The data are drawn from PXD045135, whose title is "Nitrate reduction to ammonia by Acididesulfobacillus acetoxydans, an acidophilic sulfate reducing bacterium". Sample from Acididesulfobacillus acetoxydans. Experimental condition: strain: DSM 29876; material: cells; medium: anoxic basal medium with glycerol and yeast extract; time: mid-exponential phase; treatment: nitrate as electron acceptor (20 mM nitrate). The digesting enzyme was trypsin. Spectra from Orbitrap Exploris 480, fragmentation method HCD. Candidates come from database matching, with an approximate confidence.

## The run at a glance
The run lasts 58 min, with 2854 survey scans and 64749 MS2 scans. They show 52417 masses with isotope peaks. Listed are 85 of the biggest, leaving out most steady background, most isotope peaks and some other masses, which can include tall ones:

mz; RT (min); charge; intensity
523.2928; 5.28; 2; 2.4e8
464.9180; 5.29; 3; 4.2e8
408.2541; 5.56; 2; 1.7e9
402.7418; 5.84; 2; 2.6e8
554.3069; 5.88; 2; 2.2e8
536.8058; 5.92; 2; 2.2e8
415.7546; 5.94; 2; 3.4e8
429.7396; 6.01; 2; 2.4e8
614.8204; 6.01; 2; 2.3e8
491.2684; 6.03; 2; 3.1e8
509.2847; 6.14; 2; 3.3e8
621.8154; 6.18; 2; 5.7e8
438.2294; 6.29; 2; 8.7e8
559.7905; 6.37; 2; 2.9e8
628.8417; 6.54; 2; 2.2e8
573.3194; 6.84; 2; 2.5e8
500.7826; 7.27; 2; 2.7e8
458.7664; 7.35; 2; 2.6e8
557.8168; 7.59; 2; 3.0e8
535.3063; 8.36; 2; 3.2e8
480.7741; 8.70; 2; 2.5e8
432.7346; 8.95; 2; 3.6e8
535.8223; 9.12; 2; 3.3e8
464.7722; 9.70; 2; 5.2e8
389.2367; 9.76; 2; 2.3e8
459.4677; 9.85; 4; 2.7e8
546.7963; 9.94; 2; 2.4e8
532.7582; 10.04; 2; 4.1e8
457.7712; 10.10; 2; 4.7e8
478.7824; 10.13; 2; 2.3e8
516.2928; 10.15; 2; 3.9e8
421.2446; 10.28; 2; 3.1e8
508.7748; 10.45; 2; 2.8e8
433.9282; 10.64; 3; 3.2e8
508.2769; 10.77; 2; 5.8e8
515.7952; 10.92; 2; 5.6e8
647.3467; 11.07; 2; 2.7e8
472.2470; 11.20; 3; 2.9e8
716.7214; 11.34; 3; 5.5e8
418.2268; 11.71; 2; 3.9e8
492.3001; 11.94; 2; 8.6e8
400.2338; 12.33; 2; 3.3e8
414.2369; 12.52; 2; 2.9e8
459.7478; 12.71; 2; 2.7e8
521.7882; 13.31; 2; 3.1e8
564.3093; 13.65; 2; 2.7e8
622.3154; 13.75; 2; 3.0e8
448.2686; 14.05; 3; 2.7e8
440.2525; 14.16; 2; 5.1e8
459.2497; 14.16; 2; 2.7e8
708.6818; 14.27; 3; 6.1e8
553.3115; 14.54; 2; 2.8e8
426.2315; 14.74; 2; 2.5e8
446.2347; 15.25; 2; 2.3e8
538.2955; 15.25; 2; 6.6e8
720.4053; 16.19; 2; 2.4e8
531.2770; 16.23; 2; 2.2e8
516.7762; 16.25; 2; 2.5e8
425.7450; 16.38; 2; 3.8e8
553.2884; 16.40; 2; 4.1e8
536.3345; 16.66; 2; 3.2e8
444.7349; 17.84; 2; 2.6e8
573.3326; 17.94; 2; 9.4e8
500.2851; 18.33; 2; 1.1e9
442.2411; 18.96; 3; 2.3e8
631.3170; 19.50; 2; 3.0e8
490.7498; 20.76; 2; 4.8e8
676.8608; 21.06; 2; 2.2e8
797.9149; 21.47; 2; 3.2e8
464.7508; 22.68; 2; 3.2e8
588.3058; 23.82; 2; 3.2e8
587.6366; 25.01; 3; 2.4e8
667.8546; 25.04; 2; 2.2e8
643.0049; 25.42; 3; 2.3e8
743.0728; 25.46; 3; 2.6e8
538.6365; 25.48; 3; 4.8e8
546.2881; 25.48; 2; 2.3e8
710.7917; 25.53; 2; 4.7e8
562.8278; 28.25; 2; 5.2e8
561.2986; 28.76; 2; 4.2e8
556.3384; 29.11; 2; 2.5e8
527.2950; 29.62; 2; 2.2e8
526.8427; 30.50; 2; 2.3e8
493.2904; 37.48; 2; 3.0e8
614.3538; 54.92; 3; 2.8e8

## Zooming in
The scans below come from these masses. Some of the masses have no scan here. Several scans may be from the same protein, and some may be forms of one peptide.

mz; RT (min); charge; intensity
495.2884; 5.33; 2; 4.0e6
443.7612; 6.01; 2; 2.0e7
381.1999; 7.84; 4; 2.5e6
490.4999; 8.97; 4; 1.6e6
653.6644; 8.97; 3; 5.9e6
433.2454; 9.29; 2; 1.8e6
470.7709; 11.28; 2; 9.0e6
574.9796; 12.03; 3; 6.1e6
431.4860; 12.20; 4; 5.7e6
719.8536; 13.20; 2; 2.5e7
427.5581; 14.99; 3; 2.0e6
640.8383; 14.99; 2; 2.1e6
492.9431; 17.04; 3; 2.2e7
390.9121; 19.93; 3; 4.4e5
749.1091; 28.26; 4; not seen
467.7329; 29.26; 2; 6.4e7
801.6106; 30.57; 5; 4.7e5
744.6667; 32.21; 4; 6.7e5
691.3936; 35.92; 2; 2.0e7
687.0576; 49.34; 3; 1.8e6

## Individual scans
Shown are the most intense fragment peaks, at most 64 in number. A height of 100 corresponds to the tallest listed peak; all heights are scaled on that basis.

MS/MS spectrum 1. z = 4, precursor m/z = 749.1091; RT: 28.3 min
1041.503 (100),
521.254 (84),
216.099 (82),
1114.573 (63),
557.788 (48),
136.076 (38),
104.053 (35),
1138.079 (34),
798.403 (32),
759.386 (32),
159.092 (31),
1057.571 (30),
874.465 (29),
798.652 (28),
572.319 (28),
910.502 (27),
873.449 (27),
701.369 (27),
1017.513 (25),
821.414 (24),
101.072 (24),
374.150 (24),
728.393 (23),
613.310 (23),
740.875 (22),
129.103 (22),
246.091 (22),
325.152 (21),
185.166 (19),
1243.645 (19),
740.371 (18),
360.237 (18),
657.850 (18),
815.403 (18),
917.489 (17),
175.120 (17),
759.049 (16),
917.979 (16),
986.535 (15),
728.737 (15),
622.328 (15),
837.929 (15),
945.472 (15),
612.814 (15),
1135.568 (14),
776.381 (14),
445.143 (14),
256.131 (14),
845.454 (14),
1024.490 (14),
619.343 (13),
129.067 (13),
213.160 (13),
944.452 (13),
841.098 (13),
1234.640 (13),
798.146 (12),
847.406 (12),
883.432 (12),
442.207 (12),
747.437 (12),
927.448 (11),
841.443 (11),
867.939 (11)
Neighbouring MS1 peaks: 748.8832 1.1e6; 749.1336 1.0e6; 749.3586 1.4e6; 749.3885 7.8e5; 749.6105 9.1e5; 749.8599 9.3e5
Peptide: TNMDAWGGSALTDKYLEVPENEPDKGR
Reliability: 90%
Matched peaks: y(1) +R 175.120, y(3) +KG 360.237, y(4)(3+) +D 159.092, y(5) +P 572.319, y(6) +E 701.369, y(7) +N 815.403, y(8) +E 944.452, y(9) +P 1041.503, y(9)(2+) 521.254, y(16)(2+) 945.472, y(21)(2+) 1138.079, y(21)(3+) 759.049, b(2) +TN 216.099, b(4)-NH3 445.143, immonium M 104.053, immonium Y 136.076, y(21)(3+) isotope 759.386
Likely interfering peptide: MNQVLEIDHANLTATVQPGLAHTEFSR, 4+, precursor 748.88. Ions: b(2) 246.091, b(3) 374.150, y(7) 847.406, y(9) 1017.513, y(10) 1114.573

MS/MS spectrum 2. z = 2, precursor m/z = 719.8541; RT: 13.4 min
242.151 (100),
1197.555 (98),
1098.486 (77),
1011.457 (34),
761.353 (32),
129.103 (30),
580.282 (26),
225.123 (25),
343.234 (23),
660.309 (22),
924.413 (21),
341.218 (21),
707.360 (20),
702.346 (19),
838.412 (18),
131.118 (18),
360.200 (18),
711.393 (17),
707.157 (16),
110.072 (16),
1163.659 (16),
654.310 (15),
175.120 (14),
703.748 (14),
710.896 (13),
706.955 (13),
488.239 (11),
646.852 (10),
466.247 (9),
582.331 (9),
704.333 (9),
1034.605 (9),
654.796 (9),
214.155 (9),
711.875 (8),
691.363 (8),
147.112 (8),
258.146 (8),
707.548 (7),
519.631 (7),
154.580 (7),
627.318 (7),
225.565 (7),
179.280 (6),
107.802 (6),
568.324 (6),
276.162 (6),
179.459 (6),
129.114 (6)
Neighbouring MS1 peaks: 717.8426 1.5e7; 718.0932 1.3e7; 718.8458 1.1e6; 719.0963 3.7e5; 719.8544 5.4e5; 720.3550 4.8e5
Peptide: IQVSSYTGQDGQR
Reliability: 99%
Matched peaks: y(1) +R 175.120, y(3) +GQ 360.200, y(6) +GQD 660.309, y(7) +T 761.353, y(8) +Y 924.413, y(9) +S 1011.457, y(10) +S 1098.486, y(11) +V 1197.555, b(2) +IQ 242.151, b(3) +V 341.218, y(12)-H2O(2+) 654.310, y(12)-NH3(2+) 654.796, b(2)-NH3 225.123, a(2) 214.155, immonium R 129.114

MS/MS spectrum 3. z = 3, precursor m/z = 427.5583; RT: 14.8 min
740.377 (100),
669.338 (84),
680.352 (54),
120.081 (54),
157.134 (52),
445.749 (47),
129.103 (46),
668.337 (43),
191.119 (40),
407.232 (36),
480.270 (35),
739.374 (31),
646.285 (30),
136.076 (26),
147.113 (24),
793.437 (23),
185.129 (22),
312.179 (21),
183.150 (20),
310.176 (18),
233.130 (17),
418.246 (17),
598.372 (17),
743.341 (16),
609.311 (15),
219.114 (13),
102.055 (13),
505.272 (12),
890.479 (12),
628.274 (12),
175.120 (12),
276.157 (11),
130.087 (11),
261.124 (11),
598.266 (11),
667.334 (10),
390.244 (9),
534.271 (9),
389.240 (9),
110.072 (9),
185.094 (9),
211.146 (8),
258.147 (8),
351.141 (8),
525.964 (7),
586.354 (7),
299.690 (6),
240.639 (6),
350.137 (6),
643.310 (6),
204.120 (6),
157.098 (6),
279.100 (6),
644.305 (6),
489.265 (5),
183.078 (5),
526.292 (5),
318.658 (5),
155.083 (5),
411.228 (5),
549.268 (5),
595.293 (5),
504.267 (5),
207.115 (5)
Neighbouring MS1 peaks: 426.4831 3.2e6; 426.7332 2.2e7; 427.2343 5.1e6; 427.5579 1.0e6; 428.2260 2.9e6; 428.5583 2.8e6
Peptide: EAGYKDPIPYK
Reliability: 90%
Matched peaks: y(1) +K 147.113, y(2) +Y 310.176, y(3) +P 407.232, y(3)(2+) 204.120, b(5) 549.268, y(1)-H2O 129.103, y(1)-NH3 130.087, b(2)-H2O 183.078, b(6)-H2O 646.285, b(7)-H2O 743.341, a(1) 102.055, immonium Y 136.076
Likely interfering peptide: AFSSPLAEPHAR, 3+, precursor 428.22. Ions: y(1) 175.120, b(2) 219.114, y(4) 480.270, y(5) 609.311, y(6) 680.352, y(7) 793.437

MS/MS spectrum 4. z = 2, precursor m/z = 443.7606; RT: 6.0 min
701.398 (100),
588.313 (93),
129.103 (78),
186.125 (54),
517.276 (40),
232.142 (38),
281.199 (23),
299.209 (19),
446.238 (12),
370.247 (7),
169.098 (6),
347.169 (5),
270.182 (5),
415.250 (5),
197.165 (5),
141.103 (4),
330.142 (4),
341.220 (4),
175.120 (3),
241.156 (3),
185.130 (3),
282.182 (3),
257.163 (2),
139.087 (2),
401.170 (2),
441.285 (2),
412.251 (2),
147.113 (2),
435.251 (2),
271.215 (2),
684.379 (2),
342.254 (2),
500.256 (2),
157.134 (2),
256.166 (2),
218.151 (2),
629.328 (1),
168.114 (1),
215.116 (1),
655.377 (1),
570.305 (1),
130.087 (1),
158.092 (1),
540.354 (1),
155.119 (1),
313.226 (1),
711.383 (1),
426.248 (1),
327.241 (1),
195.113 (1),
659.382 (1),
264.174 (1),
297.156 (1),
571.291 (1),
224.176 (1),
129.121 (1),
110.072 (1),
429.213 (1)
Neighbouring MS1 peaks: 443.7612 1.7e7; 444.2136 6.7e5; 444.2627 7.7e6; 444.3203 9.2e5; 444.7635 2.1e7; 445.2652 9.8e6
Peptide: GKLAAVDGR
Reliability: 99%
Matched peaks: y(1) +R 175.120, y(2) +G 232.142, y(3) +D 347.169, y(4) +V 446.238, y(5) +A 517.276, y(6) +A 588.313, y(7) +L 701.398, y(8)(2+) +K 415.250, b(2) +GK 186.125, b(3) +L 299.209, b(4) +A 370.247, b(5) +A 441.285, b(6) +V 540.354, b(7) +D 655.377, y(1)-NH3 158.092, y(2)-NH3 215.116, y(3)-NH3 330.142, y(4)-NH3 429.213, y(6)-H2O 570.305, y(6)-NH3 571.291, b(2)-H2O 168.114, b(2)-NH3 169.098, b(3)-H2O 281.199, b(3)-NH3 282.182, a(3) 271.215, a(4) 342.254, precursor-NH3(2+) 435.251, internal LA-CO 157.134, internal LA 185.130, internal LAA 256.166, internal KLA 313.226

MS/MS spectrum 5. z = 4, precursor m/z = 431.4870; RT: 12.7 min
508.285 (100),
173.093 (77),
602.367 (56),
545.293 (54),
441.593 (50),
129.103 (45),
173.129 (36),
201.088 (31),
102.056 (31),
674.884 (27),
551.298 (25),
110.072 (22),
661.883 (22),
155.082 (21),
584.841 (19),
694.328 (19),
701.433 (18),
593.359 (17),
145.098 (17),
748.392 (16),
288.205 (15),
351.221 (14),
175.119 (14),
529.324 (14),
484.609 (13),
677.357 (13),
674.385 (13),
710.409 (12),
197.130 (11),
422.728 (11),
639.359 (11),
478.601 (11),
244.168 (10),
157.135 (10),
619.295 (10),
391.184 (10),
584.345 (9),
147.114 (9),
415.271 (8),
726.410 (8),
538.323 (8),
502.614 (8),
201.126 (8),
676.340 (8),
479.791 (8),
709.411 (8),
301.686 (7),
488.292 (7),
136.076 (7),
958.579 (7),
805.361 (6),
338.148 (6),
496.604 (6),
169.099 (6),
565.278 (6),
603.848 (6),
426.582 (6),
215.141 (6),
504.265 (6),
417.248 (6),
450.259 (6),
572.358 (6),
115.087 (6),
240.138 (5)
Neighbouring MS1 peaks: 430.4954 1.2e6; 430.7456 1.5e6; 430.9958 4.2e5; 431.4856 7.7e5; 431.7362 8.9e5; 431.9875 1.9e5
Peptide: AEAEHQVEKVGKELR
Reliability: 99%
Matched peaks: y(1) +R 175.119, y(2) +L 288.205, y(3) +E 417.248, y(5) +GK 602.367, y(5)(2+) 301.686, y(6) +V 701.433, y(6)(2+) 351.221, y(7)(2+) +K 415.271, y(8) +E 958.579, y(8)(2+) 479.791, y(9)(2+) +V 529.324, y(10)(2+) +Q 593.359, y(11)(2+) +H 661.883, y(11)(3+) 441.593, y(12)(2+) +E 726.410, y(12)(3+) 484.609, y(13)(3+) +A 508.285, y(14)(3+) +E 551.298, b(2) +AE 201.088, y(5)-H2O 584.345, y(10)-NH3(2+) 584.841, a(2) 173.093, internal AEH 338.148, immonium E 102.056, immonium H 110.072

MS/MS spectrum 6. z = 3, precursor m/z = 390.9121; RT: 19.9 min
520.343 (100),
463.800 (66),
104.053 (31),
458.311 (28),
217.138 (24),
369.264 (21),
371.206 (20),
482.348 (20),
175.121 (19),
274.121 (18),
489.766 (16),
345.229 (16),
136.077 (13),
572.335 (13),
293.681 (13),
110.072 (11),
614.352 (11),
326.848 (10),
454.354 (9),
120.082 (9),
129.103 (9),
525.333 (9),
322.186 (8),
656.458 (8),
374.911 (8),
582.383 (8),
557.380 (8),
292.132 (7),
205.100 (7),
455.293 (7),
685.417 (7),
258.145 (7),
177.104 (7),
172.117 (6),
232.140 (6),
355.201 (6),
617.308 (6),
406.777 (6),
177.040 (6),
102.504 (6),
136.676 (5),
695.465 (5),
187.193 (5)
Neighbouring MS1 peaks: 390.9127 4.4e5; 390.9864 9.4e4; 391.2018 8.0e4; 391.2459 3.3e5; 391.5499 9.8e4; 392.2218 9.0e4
Peptide: MLNRVVLIGR
Reliability: 99%
Matched peaks: y(1) +R 175.121, y(2) +G 232.140, y(3) +I 345.229, y(4) +L 458.311, y(5) +V 557.380, y(6) +V 656.458, y(7)(2+) +R 406.777, y(8)(2+) +N 463.800, y(9)(2+) +L 520.343, b(4)(2+) 258.145, b(5) +V 614.352, y(8)-NH3(2+) 455.293, a(2) 217.138, immonium M 104.053

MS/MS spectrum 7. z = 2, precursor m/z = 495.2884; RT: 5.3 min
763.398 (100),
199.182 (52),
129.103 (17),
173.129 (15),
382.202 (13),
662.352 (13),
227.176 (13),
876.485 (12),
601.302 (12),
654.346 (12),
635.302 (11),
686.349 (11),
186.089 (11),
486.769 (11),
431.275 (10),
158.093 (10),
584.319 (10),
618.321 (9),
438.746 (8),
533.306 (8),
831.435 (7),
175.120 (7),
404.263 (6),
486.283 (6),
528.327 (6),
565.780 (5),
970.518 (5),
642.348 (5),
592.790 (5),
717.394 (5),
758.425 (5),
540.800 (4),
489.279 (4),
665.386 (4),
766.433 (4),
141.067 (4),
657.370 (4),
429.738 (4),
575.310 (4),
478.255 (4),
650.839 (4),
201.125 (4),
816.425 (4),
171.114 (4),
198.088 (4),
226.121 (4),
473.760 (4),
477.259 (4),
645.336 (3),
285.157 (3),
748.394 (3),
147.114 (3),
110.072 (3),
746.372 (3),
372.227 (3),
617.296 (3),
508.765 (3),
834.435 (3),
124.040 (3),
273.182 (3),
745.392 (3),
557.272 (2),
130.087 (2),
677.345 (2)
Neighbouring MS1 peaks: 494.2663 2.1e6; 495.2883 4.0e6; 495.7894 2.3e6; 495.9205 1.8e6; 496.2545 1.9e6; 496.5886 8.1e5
Peptide: IITEETRK
Reliability: 99%
Matched peaks: y(1) +K 147.114, y(3) +TR 404.263, y(4) +E 533.306, y(5) +E 662.352, y(6) +T 763.398, y(6)(2+) 382.202, y(7) +I 876.485, y(7)(2+) 438.746, b(2) +II 227.176, y(1)-H2O 129.103, y(1)-NH3 130.087, y(6)-H2O 745.392, y(6)-NH3 746.372, y(7)-H2O(2+) 429.738, a(2) 199.182, precursor-H2O(2+) 486.283, precursor-NH3(2+) 486.769
Likely interfering peptide: NAVANGQNVEARDK, 3+, precursor 495.92. Ions: b(2) 186.089, b(3) 285.157, y(4) 489.279, y(5) 618.321, y(6) 717.394, y(7) 831.435

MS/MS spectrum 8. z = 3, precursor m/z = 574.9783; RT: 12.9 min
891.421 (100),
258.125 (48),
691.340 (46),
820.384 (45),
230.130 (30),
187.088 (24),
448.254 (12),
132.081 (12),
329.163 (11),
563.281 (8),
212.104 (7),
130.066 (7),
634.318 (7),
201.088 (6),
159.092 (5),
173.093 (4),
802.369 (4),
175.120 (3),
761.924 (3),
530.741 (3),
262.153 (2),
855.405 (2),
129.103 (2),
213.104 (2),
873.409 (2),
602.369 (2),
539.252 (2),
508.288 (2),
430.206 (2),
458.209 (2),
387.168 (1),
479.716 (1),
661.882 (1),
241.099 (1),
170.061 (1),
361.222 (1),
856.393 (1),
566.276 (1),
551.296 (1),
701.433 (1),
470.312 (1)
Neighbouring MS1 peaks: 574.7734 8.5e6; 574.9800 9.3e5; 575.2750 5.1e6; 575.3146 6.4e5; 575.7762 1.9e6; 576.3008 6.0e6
The same neutral mass as scan 5, at another charge and at about the same time. Recurring here: scan 5's b(2), y(1), y(5), y(6), y(11)(2+), y(13)(3+) and y(14)(3+).
Peptide: AEAEHQVEKVGKELR
Reliability: 90%
Matched peaks: y(1) +R 175.120, y(5) 602.369, y(6) +V 701.433, y(11)(2+) 661.882, y(13)(2+) +AE 761.924, y(13)(3+) 508.288, y(14)(3+) +E 551.296, b(2) +AE 201.088, a(2) 173.093
Likely interfering peptide: AWAEGADSVSR, 2+, precursor 574.77. Ions: b(2) 258.125, y(2) 262.153, b(3) 329.163, y(3) 361.222, y(4) 448.254, b(4) 458.209, y(5) 563.281, y(6) 634.318, y(7) 691.340, y(8) 820.384, y(9) 891.421

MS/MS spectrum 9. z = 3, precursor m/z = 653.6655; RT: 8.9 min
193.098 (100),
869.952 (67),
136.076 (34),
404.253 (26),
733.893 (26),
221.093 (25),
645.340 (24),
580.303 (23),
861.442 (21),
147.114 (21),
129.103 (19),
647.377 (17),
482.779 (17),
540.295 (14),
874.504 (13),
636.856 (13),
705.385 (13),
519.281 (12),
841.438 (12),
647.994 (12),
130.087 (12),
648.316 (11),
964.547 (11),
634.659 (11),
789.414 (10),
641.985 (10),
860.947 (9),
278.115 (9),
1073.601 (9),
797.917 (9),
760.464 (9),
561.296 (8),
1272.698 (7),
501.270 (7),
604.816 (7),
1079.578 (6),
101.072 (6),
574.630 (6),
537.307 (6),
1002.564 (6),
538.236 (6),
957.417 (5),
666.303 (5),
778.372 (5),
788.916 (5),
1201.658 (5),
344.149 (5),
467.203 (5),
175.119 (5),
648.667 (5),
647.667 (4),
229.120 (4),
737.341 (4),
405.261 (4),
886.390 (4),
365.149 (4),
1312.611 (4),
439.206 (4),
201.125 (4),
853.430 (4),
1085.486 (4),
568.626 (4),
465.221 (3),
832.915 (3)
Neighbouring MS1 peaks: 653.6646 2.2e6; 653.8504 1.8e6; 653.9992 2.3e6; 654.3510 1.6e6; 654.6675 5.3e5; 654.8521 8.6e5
Peptide: GYGSQGHAQAQNLKDSGLK
Reliability: 99%
Matched peaks: y(1) +K 147.114, y(4) +SGL 404.253, y(5) +D 519.281, y(6) +K 647.377, y(7) +L 760.464, y(8) +N 874.504, y(9) +Q 1002.564, y(10) +A 1073.601, y(10)(2+) 537.307, y(11) +Q 1201.658, y(12) +A 1272.698, y(12)(2+) 636.856, y(13)(2+) +H 705.385, y(14)(2+) +G 733.893, y(15)(2+) +Q 797.917, y(16)(2+) +S 841.438, y(16)(3+) 561.296, y(17)(2+) +G 869.952, y(17)(3+) 580.303, y(18)(3+) +Y 634.659, b(2) +GY 221.093, b(3) +G 278.115, b(4) +S 365.149, b(7)(2+) +QGH 344.149, b(9) +AQ 886.390, b(10) +A 957.417, b(11) +Q 1085.486, b(13) +NL 1312.611, b(15)(2+) +KD 778.372, y(1)-H2O 129.103, y(1)-NH3 130.087, y(5)-H2O 501.270, y(15)-H2O(2+) 788.916, y(15)-NH3(2+) 789.414, y(17)-H2O(2+) 860.947, y(17)-NH3(2+) 861.442, a(2) 193.098, precursor-H2O(3+) 647.667, precursor-NH3(3+) 647.994, immonium Q 101.072, immonium Y 136.076

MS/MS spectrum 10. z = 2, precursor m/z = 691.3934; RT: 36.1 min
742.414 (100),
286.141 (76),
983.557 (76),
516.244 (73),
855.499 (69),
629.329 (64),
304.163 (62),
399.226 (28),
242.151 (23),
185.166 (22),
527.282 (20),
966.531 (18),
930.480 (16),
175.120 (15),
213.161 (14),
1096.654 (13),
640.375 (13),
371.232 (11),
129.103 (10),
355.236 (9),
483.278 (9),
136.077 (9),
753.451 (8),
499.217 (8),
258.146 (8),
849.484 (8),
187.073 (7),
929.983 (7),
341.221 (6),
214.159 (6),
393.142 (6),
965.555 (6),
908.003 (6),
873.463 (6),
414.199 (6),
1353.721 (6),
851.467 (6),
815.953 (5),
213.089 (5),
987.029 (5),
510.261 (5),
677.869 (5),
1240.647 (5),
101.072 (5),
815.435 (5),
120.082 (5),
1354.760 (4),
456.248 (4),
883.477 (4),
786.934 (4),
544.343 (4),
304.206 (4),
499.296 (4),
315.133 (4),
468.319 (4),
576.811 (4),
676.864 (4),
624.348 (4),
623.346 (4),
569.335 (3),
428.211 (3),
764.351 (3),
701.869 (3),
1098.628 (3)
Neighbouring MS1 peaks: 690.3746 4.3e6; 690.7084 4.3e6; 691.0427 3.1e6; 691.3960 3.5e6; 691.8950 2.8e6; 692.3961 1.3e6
Peptide: ADVIQILLPDER
Reliability: 99%
Matched peaks: y(1) +R 175.120, y(2) +E 304.163, y(4) +PD 516.244, y(5) +L 629.329, y(6) +L 742.414, y(7) +I 855.499, y(8) +Q 983.557, b(2) +AD 187.073, b(3) +V 286.141, b(4) +I 399.226, b(5) +Q 527.282, b(6) +I 640.375, b(7) +L 753.451, y(4)-NH3 499.217, y(8)-H2O 965.555, y(8)-NH3 966.531, y(8)-H2O(2+) 483.278, b(5)-NH3 510.261, b(6)-NH3 623.346, a(3) 258.146, a(4) 371.232, internal VI-CO 185.166, internal PD 213.089, internal VI 213.161, internal IQ 242.151, internal VIQ 341.221, internal IQI 355.236, internal DVIQ 456.248, internal IQIL 468.319, immonium Q 101.072

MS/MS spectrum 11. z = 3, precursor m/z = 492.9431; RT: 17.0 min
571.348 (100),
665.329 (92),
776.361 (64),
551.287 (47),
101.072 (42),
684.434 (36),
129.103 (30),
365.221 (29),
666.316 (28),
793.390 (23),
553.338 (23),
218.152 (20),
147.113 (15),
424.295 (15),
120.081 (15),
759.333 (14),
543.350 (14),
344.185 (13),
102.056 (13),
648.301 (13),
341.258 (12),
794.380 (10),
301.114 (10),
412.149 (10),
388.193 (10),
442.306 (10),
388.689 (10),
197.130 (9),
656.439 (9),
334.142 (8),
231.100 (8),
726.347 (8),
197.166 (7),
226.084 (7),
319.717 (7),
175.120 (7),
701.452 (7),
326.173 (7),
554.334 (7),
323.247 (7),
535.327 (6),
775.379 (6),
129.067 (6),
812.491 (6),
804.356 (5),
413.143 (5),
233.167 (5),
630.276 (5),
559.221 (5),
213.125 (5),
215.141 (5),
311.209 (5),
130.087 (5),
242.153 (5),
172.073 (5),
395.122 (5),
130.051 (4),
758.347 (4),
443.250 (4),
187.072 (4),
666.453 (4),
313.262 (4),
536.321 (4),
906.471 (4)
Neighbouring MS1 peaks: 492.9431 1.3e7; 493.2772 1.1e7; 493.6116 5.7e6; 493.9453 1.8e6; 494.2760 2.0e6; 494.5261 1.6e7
Peptide: KVLTEIQNGEFAK
Reliability: 99%
Matched peaks: y(1) +K 147.113, y(2) +A 218.152, y(3) +F 365.221, y(5) +GE 551.287, y(6) +N 665.329, y(7) +Q 793.390, y(8) +I 906.471, b(3) +KVL 341.258, b(4) +T 442.306, b(5) +E 571.348, b(6) +I 684.434, b(7) +Q 812.491, y(1)-H2O 129.103, y(1)-NH3 130.087, y(6)-NH3 648.301, y(7)-H2O 775.379, y(7)-NH3 776.361, y(7)-H2O(2+) 388.193, y(7)-NH3(2+) 388.689, b(3)-H2O 323.247, b(4)-H2O 424.295, b(5)-H2O 553.338, a(3) 313.262, a(5) 543.350, a(6) 656.439, internal NG 172.073, internal GE 187.072, internal LT-H2O 197.130, internal LT 215.141, internal TE 231.100, internal IQ 242.153, internal NGE 301.114, internal LTE-H2O 326.173, internal GEF 334.142, internal LTE 344.185, internal VLTE 443.250, immonium Q 101.072, immonium E 102.056, immonium F 120.081

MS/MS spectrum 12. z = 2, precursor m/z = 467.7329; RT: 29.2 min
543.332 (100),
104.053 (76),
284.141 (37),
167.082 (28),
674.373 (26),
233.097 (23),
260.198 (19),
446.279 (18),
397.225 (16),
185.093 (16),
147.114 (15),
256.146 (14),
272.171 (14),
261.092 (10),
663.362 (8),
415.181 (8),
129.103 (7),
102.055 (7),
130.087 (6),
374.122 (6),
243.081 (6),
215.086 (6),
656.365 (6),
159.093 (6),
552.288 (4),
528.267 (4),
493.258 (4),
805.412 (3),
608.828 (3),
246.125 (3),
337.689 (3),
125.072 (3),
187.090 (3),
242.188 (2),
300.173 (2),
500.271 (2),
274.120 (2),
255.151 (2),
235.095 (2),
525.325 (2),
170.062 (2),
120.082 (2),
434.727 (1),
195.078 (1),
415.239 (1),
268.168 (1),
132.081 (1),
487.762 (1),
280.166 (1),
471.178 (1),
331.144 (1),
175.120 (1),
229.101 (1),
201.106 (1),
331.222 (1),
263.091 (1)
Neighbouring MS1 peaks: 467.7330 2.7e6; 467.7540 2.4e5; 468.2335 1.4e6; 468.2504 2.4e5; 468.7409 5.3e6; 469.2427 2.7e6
Peptide: EMMPWLK
Reliability: 99%
Matched peaks: y(1) +K 147.114, y(2) +L 260.198, y(3) +W 446.279, y(4) +P 543.332, y(4)(2+) 272.171, y(5) +M 674.373, y(5)(2+) 337.689, y(6) +M 805.412, b(2) +EM 261.092, y(1)-H2O 129.103, y(1)-NH3 130.087, y(2)-H2O 242.188, y(4)-H2O 525.325, b(2)-H2O 243.081, b(3)-H2O 374.122, b(4)-H2O 471.178, a(1) 102.055, a(2) 233.097, internal MP-CO 201.106, internal MP 229.101, internal MM-CO 235.095, internal PW-CO 256.146, internal MM 263.091, internal PW 284.141, internal WL 300.173, internal PWL 397.225, internal MPW 415.181, internal MPWL 528.267, immonium M 104.053, immonium W 159.093

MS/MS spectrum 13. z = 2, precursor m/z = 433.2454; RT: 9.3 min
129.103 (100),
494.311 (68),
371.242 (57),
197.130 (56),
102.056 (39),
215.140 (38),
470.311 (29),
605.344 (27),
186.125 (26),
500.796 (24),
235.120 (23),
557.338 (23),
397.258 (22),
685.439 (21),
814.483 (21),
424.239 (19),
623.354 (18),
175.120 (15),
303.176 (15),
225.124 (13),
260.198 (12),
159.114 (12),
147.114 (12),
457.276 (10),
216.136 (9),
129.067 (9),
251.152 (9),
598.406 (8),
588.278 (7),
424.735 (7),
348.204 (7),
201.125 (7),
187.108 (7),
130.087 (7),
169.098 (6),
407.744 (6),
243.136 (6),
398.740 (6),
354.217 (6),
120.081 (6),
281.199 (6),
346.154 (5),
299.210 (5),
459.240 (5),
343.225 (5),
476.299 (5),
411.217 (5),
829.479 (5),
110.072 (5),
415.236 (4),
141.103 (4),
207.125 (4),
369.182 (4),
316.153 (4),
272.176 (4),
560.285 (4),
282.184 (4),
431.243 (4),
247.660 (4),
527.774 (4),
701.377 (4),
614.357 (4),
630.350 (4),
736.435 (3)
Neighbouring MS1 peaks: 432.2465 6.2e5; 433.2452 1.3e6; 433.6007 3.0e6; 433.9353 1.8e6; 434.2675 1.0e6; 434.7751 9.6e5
Peptide: EIEPHLK
Reliability: 99%
Matched peaks: y(1) +K 147.114, y(2) +L 260.198, y(3) +H 397.258, y(4) +P 494.311, y(4)(2+) 247.660, y(5) +E 623.354, y(6) +I 736.435, b(2) +EI 243.136, y(1)-H2O 129.103, y(1)-NH3 130.087, y(4)-H2O 476.299, y(5)-H2O 605.344, y(5)-H2O(2+) 303.176, b(2)-H2O 225.124, b(5)-H2O 588.278, a(1) 102.056, a(2) 215.140, precursor-H2O(2+) 424.239, precursor-NH3(2+) 424.735, internal PHL 348.204, immonium H 110.072

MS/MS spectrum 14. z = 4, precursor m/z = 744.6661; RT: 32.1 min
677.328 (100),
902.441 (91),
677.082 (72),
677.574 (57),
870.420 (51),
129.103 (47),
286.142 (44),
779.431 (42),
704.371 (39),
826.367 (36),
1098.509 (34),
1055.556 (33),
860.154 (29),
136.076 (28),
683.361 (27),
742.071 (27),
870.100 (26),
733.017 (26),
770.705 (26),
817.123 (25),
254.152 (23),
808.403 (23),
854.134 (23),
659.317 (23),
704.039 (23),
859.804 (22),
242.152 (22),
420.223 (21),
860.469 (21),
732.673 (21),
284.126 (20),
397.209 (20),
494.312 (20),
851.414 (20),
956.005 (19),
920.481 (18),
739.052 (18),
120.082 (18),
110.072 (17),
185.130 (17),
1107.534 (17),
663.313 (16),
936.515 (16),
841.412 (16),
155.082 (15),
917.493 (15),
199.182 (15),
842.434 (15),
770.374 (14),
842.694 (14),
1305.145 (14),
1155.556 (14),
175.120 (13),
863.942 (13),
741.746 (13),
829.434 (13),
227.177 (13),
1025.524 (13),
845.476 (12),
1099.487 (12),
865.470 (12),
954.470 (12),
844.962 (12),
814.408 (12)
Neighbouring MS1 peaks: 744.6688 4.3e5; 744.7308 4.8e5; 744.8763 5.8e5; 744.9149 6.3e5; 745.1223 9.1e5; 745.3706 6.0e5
Peptide: ADVIQILLPDERQSAVYKAEIEPHLK
Reliability: 90%
Matched peaks: y(4) 494.312, y(7) +EIE 865.470, y(8) +A 936.515, y(18)(2+) 1055.556, y(18)(3+) 704.039, y(20)(3+) +LL 779.431, y(21)(3+) +I 817.123, y(22)(3+) +Q 859.804, b(3) +ADV 286.142, b(23)(3+) 860.469, y(1)-H2O 129.103, immonium H 110.072, immonium Y 136.076, y(18)(3+) isotope 704.371

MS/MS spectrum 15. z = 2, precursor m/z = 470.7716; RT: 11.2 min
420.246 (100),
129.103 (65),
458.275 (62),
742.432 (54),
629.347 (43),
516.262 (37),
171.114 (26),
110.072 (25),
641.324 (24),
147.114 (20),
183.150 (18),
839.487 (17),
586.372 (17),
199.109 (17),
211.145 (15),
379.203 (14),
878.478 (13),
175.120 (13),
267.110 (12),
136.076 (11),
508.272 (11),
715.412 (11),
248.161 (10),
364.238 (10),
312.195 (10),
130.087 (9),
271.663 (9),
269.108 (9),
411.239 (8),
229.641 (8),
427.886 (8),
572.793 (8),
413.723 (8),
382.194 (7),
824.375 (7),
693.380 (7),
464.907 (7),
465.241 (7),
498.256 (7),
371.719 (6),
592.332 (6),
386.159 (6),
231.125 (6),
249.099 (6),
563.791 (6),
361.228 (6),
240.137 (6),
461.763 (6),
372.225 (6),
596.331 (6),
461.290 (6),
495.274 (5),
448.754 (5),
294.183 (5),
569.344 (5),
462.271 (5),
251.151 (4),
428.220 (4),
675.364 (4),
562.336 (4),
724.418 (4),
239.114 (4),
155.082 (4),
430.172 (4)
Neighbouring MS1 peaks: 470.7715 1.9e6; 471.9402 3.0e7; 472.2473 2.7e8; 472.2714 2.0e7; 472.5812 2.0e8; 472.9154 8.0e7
Peptide: TPLIHMTK
Reliability: 99%
Matched peaks: y(1) +K 147.114, y(2) +T 248.161, y(3) +M 379.203, y(4) +H 516.262, y(5) +I 629.347, y(6) +L 742.432, y(6)(2+) 371.719, y(7) +P 839.487, y(7)(2+) 420.246, b(2) +TP 199.109, b(3) +L 312.195, b(5) +IH 562.336, b(6) +M 693.380, y(1)-H2O 129.103, y(1)-NH3 130.087, y(4)-H2O 498.256, y(6)-H2O 724.418, y(7)-H2O(2+) 411.239, b(3)-H2O 294.183, b(6)-H2O 675.364, a(2) 171.114, precursor-H2O(2+) 461.763, internal PL-CO 183.150, internal PL 211.145, internal IH 251.151, internal HM 269.108, internal LIH 364.238, internal IHM 382.194, internal PLIH 461.290, internal LIHM 495.274, internal PLIHM 592.332, immonium H 110.072
Likely interfering peptide: KHEHYEKPSVR, 3+, precursor 470.58. Ions: y(1) 175.120, y(4) 458.275, y(5) 586.372, y(6) 715.412, b(6) 824.375, y(7) 878.478

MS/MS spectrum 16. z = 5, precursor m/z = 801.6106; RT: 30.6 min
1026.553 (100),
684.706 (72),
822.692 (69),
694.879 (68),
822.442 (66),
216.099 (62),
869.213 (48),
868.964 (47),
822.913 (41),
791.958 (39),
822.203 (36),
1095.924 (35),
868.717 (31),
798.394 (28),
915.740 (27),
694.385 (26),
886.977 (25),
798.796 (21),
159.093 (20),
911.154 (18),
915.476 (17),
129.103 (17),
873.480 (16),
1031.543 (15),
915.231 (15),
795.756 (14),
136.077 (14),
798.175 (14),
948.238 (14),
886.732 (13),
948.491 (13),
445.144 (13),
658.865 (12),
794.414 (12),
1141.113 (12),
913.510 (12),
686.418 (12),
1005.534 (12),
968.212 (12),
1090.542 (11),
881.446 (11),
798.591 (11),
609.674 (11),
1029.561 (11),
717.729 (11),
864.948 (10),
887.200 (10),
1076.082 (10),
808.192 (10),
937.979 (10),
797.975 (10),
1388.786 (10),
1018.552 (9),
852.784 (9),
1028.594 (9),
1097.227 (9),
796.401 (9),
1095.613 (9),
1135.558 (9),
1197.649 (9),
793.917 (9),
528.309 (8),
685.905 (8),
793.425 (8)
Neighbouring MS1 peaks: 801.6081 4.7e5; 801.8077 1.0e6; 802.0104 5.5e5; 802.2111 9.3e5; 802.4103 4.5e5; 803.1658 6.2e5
Compared with scan 1, this peptide measures about 1010.61 Da heavier. Shared peaks include that scan's b(2). Moved by the same mass, divided by the ion's charge: that scan's y(9)(2+) to 1026.553 (y(18)(2+) here), y(21)(3+) to 1095.924 (y(30)(3+) here).
Peptide: TNMDAWGGSALTDKYLEVPENEPDKGRIPITYVPAR
Reliability: 60%
Matched peaks: y(12)(2+) 685.905, y(14)(2+) +PD 791.958, y(14)(3+) 528.309, y(16)(2+) +NE 913.510, y(18)(2+) +PE 1026.553, y(18)(3+) 684.706, y(19)(2+) +V 1076.082, y(19)(3+) 717.729, y(22)(3+) +YLE 852.784, y(30)(3+) 1095.924, b(2) +TN 216.099, b(4)-NH3 445.144, immonium Y 136.077, immonium W 159.093

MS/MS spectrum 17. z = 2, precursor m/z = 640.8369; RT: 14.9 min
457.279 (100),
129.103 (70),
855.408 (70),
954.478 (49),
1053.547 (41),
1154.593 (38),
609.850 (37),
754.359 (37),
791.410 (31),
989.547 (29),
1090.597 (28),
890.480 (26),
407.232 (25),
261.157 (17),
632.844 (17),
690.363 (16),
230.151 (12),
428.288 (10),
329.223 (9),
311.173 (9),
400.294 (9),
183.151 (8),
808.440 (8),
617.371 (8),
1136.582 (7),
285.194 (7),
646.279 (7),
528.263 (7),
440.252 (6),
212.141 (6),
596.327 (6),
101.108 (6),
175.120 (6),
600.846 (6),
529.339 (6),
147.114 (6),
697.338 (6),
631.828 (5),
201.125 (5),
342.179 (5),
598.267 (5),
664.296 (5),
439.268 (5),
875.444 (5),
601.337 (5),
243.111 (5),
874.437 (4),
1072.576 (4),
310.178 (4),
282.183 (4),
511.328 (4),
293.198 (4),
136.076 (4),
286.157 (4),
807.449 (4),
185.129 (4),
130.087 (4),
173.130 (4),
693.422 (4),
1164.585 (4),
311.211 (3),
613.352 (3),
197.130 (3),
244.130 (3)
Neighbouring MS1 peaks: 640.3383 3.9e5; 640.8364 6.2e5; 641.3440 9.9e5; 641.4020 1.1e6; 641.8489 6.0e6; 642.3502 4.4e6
Same neutral mass as scan 3, at another charge and at about the same time. Recurring here: that scan's y(1), y(2) and y(3).
Peptide: EAGYKDPIPYK
Reliability: 90%
Matched peaks: y(1) +K 147.114, y(2) +Y 310.178, y(3) +P 407.232, y(5) +PI 617.371, b(6) 664.296, b(8) +PI 874.437, y(1)-H2O 129.103, y(1)-NH3 130.087, precursor-H2O(2+) 631.828, immonium K 101.108, immonium Y 136.076, b(8) isotope 875.444

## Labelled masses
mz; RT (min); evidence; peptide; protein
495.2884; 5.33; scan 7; IITEETRK; ilvC
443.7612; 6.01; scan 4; GKLAAVDGR; Single-stranded DNA-binding protein (A0A8S0W6F2)
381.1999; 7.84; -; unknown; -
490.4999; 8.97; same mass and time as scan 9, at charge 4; GYGSQGHAQAQNLKDSGLK; ilvC
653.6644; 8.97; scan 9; GYGSQGHAQAQNLKDSGLK; ilvC
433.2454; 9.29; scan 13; EIEPHLK; ilvC
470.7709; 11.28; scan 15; TPLIHMTK; queC
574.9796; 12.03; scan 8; AEAEHQVEKVGKELR; ilvC
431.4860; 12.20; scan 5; AEAEHQVEKVGKELR; ilvC
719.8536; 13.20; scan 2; IQVSSYTGQDGQR; Single-stranded DNA-binding protein (A0A8S0W6F2)
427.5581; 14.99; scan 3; EAGYKDPIPYK; queC
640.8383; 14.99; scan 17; EAGYKDPIPYK; queC
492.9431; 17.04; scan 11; KVLTEIQNGEFAK; ilvC
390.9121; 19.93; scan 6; MLNRVVLIGR; Single-stranded DNA-binding protein (A0A8S0W6F2)
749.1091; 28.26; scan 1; TNMDAWGGSALTDKYLEVPENEPDKGR; queC
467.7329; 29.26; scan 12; EMMPWLK; ilvC
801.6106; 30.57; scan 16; TNMDAWGGSALTDKYLEVPENEPDKGRIPITYVPAR (uncertain); queC, if the peptide is right
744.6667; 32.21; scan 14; ADVIQILLPDERQSAVYKAEIEPHLK; ilvC
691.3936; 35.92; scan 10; ADVIQILLPDER; ilvC
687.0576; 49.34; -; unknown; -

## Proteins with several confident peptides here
- Scans 1, 3, 15 and 17: 3 peptides of 7-cyano-7-deazaguanine synthase (queC, A0A8S0XY03). These scans cover residues 66-92, 166-173 and 216-226 of its 237 residues. Scan 16 may belong here too.
- Scans 2, 4 and 6: 3 peptides of Single-stranded DNA-binding protein (DEACI_0417, A0A8S0W6F2). These scans cover residues 1-10 and 68-89 of its 145 residues.
- Scans 5, 7, 8, 9, 10, 11, 12, 13 and 14: 8 peptides of Ketol-acid reductoisomerase (NADP(+)) (ilvC, A0A8S0XBV1). These scans cover residues 24-42, 74-99, 266-273, 277-289 and 308-329 of its 333 residues.